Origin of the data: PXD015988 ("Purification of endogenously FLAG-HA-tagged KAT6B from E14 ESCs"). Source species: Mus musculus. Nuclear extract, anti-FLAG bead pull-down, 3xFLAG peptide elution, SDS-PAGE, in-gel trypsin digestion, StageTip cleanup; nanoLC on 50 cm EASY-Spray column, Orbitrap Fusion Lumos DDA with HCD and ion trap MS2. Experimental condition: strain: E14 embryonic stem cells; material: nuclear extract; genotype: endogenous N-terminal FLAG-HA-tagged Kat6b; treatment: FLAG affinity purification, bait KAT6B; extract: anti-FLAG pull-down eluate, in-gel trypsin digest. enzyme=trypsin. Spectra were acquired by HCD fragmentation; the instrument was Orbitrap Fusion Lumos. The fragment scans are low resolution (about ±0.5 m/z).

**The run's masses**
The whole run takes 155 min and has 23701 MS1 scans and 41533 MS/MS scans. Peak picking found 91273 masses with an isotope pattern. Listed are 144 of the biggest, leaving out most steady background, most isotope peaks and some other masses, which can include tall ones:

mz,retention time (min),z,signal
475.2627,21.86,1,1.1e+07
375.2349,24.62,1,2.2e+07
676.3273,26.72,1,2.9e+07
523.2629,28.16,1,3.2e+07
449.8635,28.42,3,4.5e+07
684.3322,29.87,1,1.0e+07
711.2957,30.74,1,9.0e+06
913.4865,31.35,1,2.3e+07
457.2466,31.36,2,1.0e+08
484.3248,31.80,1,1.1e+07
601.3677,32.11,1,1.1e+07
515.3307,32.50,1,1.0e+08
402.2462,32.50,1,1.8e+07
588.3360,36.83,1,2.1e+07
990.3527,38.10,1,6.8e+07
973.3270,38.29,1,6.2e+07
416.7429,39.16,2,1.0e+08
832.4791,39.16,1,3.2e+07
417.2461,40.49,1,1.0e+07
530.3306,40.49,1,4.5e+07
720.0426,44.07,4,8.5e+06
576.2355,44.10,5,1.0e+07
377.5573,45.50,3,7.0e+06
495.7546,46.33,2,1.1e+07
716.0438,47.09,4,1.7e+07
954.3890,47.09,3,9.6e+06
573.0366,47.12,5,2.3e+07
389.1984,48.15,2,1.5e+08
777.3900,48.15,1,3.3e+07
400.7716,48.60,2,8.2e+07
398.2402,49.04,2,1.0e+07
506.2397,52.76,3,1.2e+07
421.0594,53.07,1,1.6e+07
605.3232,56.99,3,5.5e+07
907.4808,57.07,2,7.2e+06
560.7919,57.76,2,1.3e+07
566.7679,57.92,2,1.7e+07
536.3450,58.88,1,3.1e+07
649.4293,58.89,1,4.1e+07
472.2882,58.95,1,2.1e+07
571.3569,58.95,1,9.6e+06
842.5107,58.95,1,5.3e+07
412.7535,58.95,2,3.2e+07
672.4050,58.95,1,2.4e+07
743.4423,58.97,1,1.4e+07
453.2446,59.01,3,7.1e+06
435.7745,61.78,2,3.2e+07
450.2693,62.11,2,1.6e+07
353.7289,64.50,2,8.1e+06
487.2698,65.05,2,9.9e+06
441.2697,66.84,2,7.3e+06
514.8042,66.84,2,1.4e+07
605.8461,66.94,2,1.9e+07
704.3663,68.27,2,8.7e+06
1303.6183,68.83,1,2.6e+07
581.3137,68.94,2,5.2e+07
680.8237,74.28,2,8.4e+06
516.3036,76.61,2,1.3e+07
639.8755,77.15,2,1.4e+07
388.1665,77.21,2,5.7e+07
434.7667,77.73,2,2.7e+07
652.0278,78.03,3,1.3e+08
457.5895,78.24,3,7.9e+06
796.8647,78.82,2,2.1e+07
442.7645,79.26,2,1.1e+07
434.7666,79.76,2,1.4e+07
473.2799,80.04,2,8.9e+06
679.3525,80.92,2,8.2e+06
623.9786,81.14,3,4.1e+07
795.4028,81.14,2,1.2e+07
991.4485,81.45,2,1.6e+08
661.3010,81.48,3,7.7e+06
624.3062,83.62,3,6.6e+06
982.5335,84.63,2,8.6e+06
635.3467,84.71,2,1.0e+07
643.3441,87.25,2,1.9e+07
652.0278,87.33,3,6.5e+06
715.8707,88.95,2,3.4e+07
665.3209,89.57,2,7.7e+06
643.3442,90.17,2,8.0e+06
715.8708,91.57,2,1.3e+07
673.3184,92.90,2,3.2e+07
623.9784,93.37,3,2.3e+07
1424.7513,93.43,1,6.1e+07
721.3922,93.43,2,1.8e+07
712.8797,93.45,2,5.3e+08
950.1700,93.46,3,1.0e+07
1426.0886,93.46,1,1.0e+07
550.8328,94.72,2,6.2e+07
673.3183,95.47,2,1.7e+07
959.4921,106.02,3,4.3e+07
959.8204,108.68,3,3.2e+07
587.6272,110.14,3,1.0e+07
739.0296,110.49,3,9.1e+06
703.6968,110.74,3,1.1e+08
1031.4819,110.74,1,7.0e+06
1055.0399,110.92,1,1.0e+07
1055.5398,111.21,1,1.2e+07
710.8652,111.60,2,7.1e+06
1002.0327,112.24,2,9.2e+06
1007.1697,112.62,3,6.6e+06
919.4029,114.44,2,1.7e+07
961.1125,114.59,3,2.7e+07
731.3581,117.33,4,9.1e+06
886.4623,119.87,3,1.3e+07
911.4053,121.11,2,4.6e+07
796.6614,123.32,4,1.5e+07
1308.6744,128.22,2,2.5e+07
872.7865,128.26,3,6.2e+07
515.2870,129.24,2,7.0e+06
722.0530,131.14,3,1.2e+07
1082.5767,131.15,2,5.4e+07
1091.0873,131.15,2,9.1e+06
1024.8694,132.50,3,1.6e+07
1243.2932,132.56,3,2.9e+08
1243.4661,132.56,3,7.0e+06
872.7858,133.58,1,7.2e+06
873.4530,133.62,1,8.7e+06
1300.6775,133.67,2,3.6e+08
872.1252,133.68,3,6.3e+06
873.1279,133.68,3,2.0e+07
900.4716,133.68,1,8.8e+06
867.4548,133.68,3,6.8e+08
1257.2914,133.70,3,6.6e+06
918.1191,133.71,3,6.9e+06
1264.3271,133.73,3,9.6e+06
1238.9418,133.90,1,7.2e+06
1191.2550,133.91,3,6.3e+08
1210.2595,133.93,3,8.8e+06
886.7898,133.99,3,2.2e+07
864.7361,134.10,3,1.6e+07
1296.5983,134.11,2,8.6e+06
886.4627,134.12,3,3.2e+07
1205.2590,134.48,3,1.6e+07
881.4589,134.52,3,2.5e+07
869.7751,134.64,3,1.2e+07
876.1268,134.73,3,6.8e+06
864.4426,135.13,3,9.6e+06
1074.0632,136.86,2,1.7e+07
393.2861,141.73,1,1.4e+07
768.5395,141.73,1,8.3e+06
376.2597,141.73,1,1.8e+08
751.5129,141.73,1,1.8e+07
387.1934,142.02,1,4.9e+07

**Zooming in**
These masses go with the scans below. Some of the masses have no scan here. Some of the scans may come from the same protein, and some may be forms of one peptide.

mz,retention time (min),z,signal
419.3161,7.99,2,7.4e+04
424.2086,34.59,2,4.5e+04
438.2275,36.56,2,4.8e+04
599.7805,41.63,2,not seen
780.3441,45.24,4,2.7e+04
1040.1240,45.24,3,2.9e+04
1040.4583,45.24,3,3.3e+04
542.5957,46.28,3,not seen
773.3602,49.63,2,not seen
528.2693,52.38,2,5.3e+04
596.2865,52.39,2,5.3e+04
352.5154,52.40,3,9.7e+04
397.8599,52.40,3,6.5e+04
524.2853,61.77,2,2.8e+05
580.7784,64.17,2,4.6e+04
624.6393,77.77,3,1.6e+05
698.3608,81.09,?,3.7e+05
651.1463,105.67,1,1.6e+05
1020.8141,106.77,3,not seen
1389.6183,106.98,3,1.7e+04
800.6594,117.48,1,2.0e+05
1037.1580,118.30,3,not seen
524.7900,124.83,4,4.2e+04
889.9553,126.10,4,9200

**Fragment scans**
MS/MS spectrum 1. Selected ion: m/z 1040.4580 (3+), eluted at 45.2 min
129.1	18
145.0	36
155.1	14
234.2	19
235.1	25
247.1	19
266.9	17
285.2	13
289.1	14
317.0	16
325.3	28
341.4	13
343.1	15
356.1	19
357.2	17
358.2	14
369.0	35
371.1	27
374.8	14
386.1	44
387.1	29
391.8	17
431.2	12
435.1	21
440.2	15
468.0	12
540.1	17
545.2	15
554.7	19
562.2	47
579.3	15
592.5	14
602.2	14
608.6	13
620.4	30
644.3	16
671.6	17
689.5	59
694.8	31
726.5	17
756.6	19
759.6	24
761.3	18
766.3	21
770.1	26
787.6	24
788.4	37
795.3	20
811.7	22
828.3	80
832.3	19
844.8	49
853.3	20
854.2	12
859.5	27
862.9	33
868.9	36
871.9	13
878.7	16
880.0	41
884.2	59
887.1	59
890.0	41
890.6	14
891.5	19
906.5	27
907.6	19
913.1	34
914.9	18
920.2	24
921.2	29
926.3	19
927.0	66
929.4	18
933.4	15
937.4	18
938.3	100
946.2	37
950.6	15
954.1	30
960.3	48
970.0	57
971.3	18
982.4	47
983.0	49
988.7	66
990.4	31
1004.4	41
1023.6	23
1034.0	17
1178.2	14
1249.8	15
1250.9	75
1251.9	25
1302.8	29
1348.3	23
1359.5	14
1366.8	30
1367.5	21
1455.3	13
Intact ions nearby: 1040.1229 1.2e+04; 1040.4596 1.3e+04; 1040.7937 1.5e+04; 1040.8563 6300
Best match: GNLTPHPAAC(+57.02)DKDGQTDSAAEESSSQETSK selected as M+1, 99%
Assignments: y2 = 234.2 | y7 = 766.3 | y8 = 853.3 | y9 = 982.4 | y26^2 = 1366.8 | b3 = 285.2 | b4 = 386.1 | b6 = 620.4 | b8 = 788.4 | b9 = 859.5 | b13^2 = 689.5 | b16^2 = 832.3 | b17^2 = 890.0 | b18^2 = 933.4 | b20^2 = 1004.4 | y1-18 = 129.1 | b6-18 = 602.2 | b13-18 = 1359.5 | y8 isotope = 854.2

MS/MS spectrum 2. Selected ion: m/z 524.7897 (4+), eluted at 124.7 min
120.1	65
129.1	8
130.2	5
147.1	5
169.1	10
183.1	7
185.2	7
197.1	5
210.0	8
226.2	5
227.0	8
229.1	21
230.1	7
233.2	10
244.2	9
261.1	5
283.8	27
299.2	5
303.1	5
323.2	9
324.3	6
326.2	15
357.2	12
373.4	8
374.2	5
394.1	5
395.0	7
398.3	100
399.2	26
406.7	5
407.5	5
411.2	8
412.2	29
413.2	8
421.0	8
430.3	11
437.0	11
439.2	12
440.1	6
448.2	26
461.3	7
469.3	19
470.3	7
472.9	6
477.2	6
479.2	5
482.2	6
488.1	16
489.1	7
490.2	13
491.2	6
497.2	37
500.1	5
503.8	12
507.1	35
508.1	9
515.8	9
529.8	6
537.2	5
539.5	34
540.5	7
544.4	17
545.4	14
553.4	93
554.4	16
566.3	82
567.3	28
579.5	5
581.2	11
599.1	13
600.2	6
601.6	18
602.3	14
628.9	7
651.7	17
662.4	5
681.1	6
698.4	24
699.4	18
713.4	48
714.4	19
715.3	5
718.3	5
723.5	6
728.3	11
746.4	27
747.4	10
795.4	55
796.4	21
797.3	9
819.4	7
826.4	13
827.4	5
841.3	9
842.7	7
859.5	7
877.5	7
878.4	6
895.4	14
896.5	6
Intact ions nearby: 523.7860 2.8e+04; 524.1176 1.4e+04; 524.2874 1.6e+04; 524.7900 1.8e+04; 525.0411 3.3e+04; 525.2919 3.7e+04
Best match: EGMFHHGVPIPVPPLEVLK, 99%
Assignments: y1 = 147.1 | y6 = 698.4 | y7 = 795.4 | y7^2 = 398.3 | b5 = 602.3 | b8 = 895.4 | b9^2 = 497.2 | y1-18 = 129.1 | b2-18 = 169.1 | b10^2 or y10^2 = 553.4 | immonium F = 120.1 | b8 isotope = 896.5

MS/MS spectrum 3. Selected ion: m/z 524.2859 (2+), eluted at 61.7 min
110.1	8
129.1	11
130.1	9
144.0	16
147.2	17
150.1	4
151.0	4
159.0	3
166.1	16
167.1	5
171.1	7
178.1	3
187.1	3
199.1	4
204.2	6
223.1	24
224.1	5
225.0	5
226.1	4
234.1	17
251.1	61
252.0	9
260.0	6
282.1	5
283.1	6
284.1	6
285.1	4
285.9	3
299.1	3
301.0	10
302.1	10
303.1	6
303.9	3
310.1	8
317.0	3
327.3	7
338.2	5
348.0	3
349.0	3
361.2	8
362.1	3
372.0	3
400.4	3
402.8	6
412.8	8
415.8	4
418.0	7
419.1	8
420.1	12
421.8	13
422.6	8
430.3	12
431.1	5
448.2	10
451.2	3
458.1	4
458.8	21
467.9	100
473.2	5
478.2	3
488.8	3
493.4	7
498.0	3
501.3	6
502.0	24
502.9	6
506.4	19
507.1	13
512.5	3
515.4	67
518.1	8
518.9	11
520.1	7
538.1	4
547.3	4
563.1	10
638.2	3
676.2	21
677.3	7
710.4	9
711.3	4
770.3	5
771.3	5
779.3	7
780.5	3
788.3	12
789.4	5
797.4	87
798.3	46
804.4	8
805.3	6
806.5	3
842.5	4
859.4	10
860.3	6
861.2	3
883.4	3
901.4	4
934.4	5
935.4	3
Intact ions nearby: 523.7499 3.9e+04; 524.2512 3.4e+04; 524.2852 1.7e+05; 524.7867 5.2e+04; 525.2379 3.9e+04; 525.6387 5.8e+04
Best match: LHSYWTLK, 99%
Assignments: y1 = 147.2 | y2 = 260.0 | y3 = 361.2 | y4 = 547.3 | y5 = 710.4 | y6 = 797.4 | y7 = 934.4 | y7^2 = 467.9 | b2 = 251.1 | b3 = 338.2 | b4 = 501.3 | b6 = 788.3 | b7 = 901.4 | y1-18 = 129.1 | y7-18^2 = 458.8 | b6-18 = 770.3 | b7-18 = 883.4 | a2 = 223.1 | a3 = 310.1 | precursor-18^2 = 515.4 | immonium H = 110.1 | immonium W = 159.0 | y5 isotope = 711.3 | b6 isotope = 789.4 | y6 isotope = 798.3 | y7 isotope = 935.4

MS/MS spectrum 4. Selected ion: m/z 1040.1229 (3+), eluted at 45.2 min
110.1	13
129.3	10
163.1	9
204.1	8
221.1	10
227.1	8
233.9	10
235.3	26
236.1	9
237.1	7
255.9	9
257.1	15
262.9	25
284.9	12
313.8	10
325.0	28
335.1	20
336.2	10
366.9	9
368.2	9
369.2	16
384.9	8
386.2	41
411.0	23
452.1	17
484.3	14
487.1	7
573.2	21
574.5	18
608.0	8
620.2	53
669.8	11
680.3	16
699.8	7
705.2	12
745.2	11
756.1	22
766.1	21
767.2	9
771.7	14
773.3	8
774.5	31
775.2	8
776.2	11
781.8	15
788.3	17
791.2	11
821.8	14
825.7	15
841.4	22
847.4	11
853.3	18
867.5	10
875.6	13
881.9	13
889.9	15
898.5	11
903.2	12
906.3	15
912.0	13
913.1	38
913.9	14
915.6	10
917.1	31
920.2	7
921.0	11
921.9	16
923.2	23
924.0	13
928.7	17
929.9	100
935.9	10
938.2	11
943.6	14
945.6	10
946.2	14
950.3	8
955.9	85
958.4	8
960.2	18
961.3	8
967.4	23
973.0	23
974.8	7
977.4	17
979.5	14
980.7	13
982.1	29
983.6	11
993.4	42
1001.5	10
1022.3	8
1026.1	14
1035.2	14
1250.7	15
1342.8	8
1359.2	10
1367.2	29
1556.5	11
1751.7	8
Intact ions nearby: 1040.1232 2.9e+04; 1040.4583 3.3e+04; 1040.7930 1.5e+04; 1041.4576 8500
Best match: GNLTPHPAAC(+57.02)DKDGQTDSAAEESSSQETSK, 90%
Assignments: y2 = 233.9 | y3 = 335.1 | y8 = 853.3 | y15 = 1556.5 | y19^2 = 993.4 | y26^2 = 1367.2 | y26^3 = 912.0 | y27^3 = 945.6 | b4 = 386.2 | b6 = 620.2 | b8 = 788.3 | b15^2 = 781.8 | b17^2 = 889.9 | b9-18 = 841.4 | a3 = 257.1 | y18^2 or b27^3 = 928.7 | immonium H = 110.1

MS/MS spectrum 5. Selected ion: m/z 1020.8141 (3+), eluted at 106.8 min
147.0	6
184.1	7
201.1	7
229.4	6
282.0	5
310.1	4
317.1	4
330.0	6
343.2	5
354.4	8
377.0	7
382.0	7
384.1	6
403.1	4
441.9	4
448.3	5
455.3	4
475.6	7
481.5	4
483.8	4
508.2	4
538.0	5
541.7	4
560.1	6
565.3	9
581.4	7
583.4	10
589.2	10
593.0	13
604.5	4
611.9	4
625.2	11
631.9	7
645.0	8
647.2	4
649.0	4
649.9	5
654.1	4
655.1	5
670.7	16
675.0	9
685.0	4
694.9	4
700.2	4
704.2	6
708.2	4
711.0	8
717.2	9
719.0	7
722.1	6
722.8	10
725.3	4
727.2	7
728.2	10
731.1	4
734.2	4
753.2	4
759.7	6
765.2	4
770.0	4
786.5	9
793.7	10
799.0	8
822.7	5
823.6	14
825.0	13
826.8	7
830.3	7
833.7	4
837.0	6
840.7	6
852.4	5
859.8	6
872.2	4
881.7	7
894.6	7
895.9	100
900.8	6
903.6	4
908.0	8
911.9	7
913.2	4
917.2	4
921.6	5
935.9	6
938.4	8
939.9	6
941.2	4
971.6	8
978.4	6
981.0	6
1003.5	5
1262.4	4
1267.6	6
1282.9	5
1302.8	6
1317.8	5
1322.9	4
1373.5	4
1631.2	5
Best match: not identified

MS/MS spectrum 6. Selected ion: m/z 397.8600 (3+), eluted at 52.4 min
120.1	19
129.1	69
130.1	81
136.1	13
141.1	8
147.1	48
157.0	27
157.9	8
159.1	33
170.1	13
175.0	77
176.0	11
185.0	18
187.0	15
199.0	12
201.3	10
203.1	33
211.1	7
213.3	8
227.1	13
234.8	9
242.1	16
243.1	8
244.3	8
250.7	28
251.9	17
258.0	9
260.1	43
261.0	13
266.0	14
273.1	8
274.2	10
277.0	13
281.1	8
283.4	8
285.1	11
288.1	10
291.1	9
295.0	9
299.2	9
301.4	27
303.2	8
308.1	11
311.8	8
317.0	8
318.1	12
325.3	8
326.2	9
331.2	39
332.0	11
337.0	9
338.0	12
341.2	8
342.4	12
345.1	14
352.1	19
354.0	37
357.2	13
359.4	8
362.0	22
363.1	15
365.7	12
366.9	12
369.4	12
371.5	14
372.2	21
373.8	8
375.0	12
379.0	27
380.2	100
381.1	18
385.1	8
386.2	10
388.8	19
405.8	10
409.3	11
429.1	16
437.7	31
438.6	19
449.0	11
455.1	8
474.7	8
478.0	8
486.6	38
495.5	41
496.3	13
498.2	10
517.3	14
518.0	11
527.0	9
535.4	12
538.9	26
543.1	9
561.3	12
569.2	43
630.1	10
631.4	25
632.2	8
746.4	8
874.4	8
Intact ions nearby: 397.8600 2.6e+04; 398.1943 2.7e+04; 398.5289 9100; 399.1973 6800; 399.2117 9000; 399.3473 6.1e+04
Best match: DSDDKNWALK, 99%
Assignments: y1 = 147.1 | y2 = 260.1 | y3 = 331.2 | y4 = 517.3 | y5 = 631.4 | y6^2 = 380.2 | y7 = 874.4 | y7^2 = 437.7 | y8^2 = 495.5 | y9^2 = 538.9 | b2 = 203.1 | b3 = 318.1 | b5 = 561.3 | b5^2 = 281.1 | y1-18 = 129.1 | y2-18 = 242.1 | b2-18 = 185.0 | a2 = 175.0 | immonium W = 159.1 | y5 isotope = 632.2

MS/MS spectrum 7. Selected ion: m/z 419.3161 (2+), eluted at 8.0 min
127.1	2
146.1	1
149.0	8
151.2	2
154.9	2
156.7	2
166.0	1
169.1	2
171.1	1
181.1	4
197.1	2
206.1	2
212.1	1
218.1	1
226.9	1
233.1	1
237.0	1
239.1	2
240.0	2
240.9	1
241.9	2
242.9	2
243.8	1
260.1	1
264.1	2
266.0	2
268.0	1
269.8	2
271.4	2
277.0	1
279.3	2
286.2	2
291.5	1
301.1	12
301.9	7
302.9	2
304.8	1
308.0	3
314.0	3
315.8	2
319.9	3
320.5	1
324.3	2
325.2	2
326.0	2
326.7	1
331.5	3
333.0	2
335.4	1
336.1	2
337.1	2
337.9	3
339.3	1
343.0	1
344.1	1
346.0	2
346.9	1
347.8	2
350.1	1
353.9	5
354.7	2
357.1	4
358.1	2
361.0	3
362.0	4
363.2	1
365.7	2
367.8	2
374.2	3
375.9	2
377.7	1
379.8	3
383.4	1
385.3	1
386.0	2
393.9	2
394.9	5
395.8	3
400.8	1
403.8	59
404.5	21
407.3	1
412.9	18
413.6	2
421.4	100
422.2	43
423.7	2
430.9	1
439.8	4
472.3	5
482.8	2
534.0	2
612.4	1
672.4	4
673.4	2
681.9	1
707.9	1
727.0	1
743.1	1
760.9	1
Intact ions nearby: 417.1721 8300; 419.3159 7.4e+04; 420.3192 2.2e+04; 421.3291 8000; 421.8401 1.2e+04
Best match: no peptide assigned

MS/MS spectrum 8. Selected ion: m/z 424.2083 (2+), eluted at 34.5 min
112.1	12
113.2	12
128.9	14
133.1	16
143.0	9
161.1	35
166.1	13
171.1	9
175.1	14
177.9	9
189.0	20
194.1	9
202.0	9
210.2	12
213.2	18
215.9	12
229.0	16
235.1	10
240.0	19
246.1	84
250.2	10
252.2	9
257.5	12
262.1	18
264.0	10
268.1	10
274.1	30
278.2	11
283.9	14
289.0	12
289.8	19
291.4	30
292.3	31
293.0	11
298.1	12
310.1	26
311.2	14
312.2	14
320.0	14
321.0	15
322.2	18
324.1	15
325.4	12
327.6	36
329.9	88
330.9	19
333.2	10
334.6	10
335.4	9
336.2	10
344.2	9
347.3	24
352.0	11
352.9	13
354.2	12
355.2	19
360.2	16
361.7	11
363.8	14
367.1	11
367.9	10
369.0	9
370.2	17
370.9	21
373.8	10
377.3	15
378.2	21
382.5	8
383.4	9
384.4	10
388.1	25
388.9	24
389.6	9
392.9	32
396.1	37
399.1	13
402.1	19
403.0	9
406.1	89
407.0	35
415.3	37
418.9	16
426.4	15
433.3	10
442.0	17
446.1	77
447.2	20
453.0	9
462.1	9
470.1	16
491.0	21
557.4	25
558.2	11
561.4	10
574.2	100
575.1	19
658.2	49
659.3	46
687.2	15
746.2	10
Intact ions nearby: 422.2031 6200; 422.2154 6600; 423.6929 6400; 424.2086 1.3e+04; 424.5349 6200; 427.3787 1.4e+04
Best match: C(+57.02)LQSPSR, 90%
Assignments: y1 = 175.1 | y2 = 262.1 | y4 = 446.1 | y5 = 574.2 | b2 = 274.1 | b3 = 402.1 | a2 = 246.1 | precursor-18^2 = 415.3 | y4 isotope = 447.2 | y5 isotope = 575.1

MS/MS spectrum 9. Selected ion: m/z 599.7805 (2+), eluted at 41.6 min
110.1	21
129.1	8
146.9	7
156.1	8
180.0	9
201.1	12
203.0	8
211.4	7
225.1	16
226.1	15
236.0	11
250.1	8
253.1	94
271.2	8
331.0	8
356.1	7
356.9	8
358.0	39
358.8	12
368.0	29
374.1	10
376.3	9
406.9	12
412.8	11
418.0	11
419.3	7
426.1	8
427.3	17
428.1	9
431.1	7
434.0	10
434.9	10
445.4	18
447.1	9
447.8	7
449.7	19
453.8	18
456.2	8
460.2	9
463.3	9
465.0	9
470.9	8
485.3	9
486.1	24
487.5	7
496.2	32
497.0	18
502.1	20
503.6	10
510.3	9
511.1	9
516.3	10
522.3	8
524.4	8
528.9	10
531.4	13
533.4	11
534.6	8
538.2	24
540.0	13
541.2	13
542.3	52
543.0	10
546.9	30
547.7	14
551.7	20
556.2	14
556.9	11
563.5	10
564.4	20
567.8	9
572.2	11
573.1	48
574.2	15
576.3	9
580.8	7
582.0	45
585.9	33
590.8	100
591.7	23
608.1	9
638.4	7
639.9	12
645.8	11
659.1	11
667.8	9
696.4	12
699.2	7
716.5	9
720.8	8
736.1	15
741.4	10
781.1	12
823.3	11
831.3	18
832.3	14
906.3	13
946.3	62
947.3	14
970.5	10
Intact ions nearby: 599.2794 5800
Best match: EVM(+15.99)SYAQAQR, 98%
Assignments: y3 = 374.1 | y4 = 502.1 | y5 = 573.1 | y7 = 823.3 | y8 = 970.5 | b3 = 376.3 | b4 = 463.3 | y3-18 = 356.1 | b3-18 = 358.0 | a2 = 201.1 | precursor-18^2 = 590.8 | y5 isotope = 574.2

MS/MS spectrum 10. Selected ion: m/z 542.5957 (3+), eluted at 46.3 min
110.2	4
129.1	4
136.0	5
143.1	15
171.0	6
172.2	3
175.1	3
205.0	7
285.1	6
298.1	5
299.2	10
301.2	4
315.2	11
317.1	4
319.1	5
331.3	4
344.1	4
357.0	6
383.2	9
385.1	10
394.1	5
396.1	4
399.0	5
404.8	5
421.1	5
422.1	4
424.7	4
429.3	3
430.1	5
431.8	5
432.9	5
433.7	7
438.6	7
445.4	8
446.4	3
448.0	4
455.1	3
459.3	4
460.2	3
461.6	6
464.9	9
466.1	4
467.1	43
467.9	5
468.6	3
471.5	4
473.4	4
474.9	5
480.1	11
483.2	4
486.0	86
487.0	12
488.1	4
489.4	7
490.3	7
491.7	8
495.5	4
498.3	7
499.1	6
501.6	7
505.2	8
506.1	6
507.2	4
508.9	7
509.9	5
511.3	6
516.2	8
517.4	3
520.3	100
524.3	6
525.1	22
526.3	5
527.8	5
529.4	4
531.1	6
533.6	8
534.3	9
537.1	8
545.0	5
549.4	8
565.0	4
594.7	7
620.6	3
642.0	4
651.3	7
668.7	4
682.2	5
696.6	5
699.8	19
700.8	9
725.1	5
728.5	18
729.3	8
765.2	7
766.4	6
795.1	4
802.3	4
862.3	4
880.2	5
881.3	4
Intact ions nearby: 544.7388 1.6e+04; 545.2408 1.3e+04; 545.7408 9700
Best match: GLGPNM(+15.99)SSTPAHEVGR, 99%
Assignments: y1 = 175.1 | y3 = 331.3 | y5^2 = 299.2 | y7^2 = 383.2 | y10^2 = 520.3 | y13^2 = 699.8 | y13^3 = 467.1 | y14^2 = 728.5 | y14^3 = 486.0 | a2 = 143.1 | b10^2 or y14-18^3 = 480.1 | immonium H = 110.2

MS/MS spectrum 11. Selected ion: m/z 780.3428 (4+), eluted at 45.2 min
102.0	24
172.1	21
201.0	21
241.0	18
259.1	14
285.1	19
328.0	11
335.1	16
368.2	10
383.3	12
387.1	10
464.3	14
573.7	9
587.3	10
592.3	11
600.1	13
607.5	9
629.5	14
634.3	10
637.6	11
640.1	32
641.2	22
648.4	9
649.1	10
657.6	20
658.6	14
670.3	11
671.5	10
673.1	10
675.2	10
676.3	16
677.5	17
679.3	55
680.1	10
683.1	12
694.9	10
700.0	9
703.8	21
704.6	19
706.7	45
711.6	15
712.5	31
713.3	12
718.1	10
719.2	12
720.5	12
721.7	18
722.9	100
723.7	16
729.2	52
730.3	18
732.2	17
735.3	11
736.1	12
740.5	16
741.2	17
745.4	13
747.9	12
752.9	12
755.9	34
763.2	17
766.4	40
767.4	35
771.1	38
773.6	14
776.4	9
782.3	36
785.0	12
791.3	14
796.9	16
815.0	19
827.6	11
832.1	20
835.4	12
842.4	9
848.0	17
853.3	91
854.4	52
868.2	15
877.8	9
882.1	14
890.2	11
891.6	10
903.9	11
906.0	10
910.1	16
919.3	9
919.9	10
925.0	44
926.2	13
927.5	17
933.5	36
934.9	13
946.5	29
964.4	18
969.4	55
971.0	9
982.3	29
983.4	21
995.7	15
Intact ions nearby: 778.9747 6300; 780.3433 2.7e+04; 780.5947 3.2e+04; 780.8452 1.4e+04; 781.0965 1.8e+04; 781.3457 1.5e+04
Best match: GNLTPHPAAC(+57.02)DKDGQTDSAAEESSSQETSK, 99%
Assignments: y3 = 335.1 | y4 = 464.3 | y5 = 592.3 | y6 = 679.3 | y7 = 766.4 | y8 = 853.3 | y9 = 982.3 | b2 = 172.1 | b3 = 285.1 | b15^2 = 782.3 | b18^2 = 933.5 | b19^2 = 969.4 | y8-18 = 835.4 | y9-18 = 964.4 | b4-18 = 368.2 | b9-17 = 842.4 | y6 isotope = 680.1 | y8 isotope = 854.4 | y9 isotope = 983.4

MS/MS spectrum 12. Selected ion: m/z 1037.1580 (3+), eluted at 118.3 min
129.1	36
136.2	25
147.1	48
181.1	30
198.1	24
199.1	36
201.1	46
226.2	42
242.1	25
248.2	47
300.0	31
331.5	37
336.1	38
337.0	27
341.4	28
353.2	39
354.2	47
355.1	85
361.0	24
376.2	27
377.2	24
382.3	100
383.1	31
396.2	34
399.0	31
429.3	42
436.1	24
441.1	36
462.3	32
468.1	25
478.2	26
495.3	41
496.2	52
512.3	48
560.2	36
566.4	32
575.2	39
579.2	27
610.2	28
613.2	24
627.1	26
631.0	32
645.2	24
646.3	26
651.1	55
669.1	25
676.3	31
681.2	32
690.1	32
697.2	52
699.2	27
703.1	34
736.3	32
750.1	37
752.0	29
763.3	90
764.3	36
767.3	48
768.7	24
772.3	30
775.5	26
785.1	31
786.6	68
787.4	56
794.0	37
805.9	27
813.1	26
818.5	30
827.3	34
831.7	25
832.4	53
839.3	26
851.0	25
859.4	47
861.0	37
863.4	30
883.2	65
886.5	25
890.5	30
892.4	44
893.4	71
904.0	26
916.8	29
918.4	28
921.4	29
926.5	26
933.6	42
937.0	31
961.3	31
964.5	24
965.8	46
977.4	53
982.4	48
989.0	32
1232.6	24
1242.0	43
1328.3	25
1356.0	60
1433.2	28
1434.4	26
Best match: no reliable match

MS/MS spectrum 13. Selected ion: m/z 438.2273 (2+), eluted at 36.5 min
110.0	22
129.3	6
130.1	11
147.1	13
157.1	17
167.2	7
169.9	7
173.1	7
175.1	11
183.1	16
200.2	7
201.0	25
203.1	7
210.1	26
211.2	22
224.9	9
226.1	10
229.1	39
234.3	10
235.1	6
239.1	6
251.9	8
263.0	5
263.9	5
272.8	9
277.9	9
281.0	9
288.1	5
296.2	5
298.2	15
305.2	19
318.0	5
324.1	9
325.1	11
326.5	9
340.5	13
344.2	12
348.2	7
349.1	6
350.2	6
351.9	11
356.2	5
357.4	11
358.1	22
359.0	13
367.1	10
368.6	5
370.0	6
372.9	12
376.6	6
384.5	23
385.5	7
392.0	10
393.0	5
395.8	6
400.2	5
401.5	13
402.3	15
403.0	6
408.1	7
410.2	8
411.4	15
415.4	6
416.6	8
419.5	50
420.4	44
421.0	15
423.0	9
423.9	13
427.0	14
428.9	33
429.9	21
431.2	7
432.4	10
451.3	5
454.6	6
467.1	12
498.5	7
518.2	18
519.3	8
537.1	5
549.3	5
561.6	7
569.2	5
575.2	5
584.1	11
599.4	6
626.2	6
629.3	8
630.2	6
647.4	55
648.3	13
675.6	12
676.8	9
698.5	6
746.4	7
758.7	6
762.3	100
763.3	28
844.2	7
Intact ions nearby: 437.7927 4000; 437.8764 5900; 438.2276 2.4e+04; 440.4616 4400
Best match: LDEVNASK, 99%
Assignments: y1 = 147.1 | y2 = 234.3 | y3 = 305.2 | y4^2 = 210.1 | y5 = 518.2 | y6 = 647.4 | y7 = 762.3 | b2 = 229.1 | b3 = 358.1 | y1-17 = 130.1 | y6-18 = 629.3 | a2 or y4-18^2 = 201.0 | precursor-18^2 = 428.9 | y5 isotope = 519.3 | y6 isotope = 648.3 | y7 isotope = 763.3

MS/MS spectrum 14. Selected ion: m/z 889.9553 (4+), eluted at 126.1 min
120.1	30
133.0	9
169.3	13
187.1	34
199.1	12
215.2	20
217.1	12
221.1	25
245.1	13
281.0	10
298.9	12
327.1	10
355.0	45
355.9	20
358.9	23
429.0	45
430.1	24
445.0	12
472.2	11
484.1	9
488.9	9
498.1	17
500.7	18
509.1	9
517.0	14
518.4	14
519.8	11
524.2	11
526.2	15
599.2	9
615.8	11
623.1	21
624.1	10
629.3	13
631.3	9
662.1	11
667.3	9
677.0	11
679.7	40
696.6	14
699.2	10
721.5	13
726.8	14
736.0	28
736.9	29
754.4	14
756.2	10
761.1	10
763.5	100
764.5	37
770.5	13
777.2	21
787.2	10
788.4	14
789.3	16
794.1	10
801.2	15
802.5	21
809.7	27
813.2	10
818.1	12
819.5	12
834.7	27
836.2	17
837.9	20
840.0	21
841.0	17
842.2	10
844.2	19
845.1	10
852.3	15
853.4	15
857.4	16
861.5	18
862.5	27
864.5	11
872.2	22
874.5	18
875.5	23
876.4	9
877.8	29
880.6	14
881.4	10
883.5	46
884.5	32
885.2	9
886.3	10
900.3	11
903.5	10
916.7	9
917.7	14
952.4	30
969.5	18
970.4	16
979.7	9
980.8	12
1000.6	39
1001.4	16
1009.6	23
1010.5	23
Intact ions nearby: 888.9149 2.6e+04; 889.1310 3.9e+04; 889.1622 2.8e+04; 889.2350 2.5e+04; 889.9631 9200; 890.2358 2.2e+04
Best match: TLEQLQEKDTGNIFSEPVPLSEVPDYLDHIK selected as M+2, 95%
Assignments: y6 = 788.4 | y7 = 903.5 | y8 = 1000.6 | y13^2 = 763.5 | y15^2 = 861.5 | y17^2 = 969.5 | b2 = 215.2 | b4 = 472.2 | b12^2 = 679.7 | b13^2 = 736.0 | b8-18 = 952.4 | a2 = 187.1 | immonium F = 120.1 | y8 isotope = 1001.4

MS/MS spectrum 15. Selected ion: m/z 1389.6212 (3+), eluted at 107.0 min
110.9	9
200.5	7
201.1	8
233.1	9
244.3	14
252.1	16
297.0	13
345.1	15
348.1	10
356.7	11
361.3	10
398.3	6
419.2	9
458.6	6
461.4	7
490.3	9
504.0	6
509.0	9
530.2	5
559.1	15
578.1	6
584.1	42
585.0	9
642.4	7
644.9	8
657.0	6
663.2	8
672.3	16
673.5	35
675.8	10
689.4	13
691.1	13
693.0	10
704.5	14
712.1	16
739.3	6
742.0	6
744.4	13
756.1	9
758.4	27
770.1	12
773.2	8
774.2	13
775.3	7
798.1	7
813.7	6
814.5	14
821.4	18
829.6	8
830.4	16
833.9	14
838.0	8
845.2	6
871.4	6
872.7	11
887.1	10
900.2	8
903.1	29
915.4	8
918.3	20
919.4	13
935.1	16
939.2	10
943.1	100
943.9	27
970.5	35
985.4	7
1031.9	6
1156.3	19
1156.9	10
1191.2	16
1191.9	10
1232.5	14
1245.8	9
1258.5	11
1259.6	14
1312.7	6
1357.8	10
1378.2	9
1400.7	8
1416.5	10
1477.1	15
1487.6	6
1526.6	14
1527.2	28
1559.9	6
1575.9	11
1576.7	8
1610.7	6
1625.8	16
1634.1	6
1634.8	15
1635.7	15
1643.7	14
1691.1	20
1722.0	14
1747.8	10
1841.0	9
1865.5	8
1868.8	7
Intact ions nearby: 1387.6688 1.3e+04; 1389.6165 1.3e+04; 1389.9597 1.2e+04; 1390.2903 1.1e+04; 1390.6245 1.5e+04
Best match: ISIFDNLDVVS(+79.97)EDEEAPEEAPENGSNKENTETPAATPK, 90%
Assignments: y3 = 345.1 | y6 = 584.1 | y8 = 814.5 | y9 = 915.4 | y13 = 1400.7 | y14 = 1487.6 | y14^2 = 744.4 | y16^2 = 829.6 | y18^2 = 943.1 | y22^2 = 1156.3 | y23^2 = 1191.2 | y26^2 = 1378.2 | b2 = 201.1 | b8 = 918.3 | b11^2 = 642.4 | b33^2 = 1841.0 | y28-98^2 = 1477.1 | y31-98^2 = 1634.1 | b8-18 = 900.2 | b22-18^2 = 1245.8 | y5^2 or y2 = 244.3 | y29^2 or y30-98^2 = 1575.9 | y6 isotope = 585.0 | b8 isotope = 919.4

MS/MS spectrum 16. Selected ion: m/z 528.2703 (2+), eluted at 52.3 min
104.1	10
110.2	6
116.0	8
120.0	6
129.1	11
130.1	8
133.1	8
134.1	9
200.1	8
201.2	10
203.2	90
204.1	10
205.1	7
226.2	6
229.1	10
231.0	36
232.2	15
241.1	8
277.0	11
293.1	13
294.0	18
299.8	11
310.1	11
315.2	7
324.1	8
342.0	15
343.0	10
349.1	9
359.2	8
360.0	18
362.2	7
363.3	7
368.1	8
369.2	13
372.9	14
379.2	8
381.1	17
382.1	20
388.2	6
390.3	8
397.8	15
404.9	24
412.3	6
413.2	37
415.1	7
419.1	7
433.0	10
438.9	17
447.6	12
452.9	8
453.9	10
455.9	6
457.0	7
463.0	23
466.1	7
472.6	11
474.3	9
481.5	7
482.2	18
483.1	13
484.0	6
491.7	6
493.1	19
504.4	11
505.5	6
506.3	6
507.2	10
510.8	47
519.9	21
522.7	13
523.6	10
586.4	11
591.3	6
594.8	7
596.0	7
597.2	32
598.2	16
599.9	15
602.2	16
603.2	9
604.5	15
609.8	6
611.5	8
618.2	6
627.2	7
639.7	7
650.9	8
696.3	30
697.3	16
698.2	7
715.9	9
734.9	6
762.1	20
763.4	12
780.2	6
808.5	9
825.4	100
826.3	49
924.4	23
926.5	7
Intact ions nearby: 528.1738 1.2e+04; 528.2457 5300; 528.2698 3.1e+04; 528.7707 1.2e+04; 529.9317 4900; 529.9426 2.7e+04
Best match: MVEVDLHGR, 99%
Assignments: y3 = 369.2 | y4 = 482.2 | y5 = 597.2 | y6 = 696.3 | y7 = 825.4 | y7^2 = 413.2 | y8 = 924.4 | b2 = 231.0 | b3 = 360.0 | b3-18 = 342.0 | a2 = 203.2 | y5 isotope = 598.2 | y6 isotope = 697.3 | y7 isotope = 826.3

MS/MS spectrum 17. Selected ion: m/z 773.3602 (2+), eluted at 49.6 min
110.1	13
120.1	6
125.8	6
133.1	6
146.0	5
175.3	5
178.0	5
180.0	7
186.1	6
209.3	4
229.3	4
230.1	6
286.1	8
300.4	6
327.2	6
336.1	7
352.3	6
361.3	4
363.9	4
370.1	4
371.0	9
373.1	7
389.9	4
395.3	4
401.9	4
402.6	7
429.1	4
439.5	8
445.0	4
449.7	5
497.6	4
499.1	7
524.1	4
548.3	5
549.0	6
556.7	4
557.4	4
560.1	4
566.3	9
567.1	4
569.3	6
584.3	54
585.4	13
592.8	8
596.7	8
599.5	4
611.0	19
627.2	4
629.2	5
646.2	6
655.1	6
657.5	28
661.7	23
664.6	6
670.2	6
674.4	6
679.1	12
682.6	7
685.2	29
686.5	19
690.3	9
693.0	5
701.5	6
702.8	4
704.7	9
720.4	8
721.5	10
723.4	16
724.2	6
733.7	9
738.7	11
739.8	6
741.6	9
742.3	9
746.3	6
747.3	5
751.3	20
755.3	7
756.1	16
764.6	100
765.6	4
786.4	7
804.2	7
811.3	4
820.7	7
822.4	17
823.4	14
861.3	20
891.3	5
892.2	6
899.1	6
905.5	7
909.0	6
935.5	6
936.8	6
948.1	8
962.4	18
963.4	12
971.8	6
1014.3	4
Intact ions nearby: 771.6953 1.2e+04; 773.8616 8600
Best match: TAYC(+57.02)DIHTPPGSAR, 98%
Assignments: y6 = 584.3 | y7 = 685.2 | y8 = 822.4 | y9 = 935.5 | b3 = 336.1 | b5 = 611.0 | b6 = 724.2 | b7 = 861.3 | b8 = 962.4 | y6-18 = 566.3 | precursor-18^2 = 764.6 | immonium H = 110.1 | y6 isotope = 585.4 | b8 isotope = 963.4

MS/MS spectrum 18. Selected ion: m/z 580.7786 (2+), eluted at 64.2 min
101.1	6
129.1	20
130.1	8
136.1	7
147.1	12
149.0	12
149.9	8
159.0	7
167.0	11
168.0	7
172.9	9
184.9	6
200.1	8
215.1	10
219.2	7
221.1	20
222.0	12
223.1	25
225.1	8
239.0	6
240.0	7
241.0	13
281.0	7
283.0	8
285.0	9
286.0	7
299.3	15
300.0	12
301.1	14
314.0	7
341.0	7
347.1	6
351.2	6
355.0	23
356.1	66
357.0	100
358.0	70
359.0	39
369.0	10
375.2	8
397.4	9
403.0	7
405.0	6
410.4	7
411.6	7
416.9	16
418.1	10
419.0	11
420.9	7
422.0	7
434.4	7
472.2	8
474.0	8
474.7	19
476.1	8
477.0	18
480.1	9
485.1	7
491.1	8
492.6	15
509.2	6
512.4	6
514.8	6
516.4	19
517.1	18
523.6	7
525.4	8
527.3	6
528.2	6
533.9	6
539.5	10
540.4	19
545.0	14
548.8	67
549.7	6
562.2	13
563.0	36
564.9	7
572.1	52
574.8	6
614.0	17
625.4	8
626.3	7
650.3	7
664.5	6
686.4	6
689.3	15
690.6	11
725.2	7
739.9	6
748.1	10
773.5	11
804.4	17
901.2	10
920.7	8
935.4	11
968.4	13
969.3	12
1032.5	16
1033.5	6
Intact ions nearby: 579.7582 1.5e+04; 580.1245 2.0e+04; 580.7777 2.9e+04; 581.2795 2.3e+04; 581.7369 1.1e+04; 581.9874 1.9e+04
Best match: KPMDFFTM(+15.99)K, 95%
Assignments: y1 = 147.1 | y5 = 689.3 | y6 = 804.4 | y7 = 935.4 | y8 = 1032.5 | b3 = 357.0 | b4 = 472.2 | y1-18 = 129.1 | a1 = 101.1 | precursor-18^2 = 572.1 | y8 isotope = 1033.5

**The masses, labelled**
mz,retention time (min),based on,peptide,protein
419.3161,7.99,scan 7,unknown,-
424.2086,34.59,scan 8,C(+57.02)LQSPSR,Brpf1 (or a close relative)
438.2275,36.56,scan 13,LDEVNASK,Brpf1
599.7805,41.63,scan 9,EVM(+15.99)SYAQAQR,Brpf1
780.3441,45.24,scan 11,GNLTPHPAAC(+57.02)DKDGQTDSAAEESSSQETSK,Brpf1
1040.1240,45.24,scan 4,GNLTPHPAAC(+57.02)DKDGQTDSAAEESSSQETSK,Brpf1
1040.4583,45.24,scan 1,GNLTPHPAAC(+57.02)DKDGQTDSAAEESSSQETSK selected as M+1,Brpf1
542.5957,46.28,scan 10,GLGPNM(+15.99)SSTPAHEVGR,Brpf1
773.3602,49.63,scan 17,TAYC(+57.02)DIHTPPGSAR,Brpf1
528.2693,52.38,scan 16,MVEVDLHGR,Brpf1
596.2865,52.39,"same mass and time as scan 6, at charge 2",DSDDKNWALK,Brpf1
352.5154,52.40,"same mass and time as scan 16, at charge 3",MVEVDLHGR,Brpf1
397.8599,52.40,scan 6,DSDDKNWALK,Brpf1
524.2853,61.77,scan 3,LHSYWTLK,Brpf1
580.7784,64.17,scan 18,KPMDFFTM(+15.99)K,Brpf1
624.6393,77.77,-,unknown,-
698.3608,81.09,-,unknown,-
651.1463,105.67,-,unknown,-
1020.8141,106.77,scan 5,unknown,-
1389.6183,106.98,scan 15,ISIFDNLDVVS(+79.97)EDEEAPEEAPENGSNKENTETPAATPK,Brpf1
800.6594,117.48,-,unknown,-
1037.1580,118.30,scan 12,unknown,-
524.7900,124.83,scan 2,EGMFHHGVPIPVPPLEVLK,Brpf1
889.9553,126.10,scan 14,TLEQLQEKDTGNIFSEPVPLSEVPDYLDHIK selected as M+2,Brpf1

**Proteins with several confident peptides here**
- Scans 1, 2, 3, 4, 6, 8, 9, 10, 11, 13, 14, 15, 16, 17 and 18: 13 peptides of Peregrin (Brpf1, B2RRD7). These scans cover residues 88-106, 110-147, 319-325, 440-453, 539-546, 575-584, 639-678, 791-798, 841-886 and 1109-1127 of its 1212 residues. 1 of the peptides could also come from a close relative.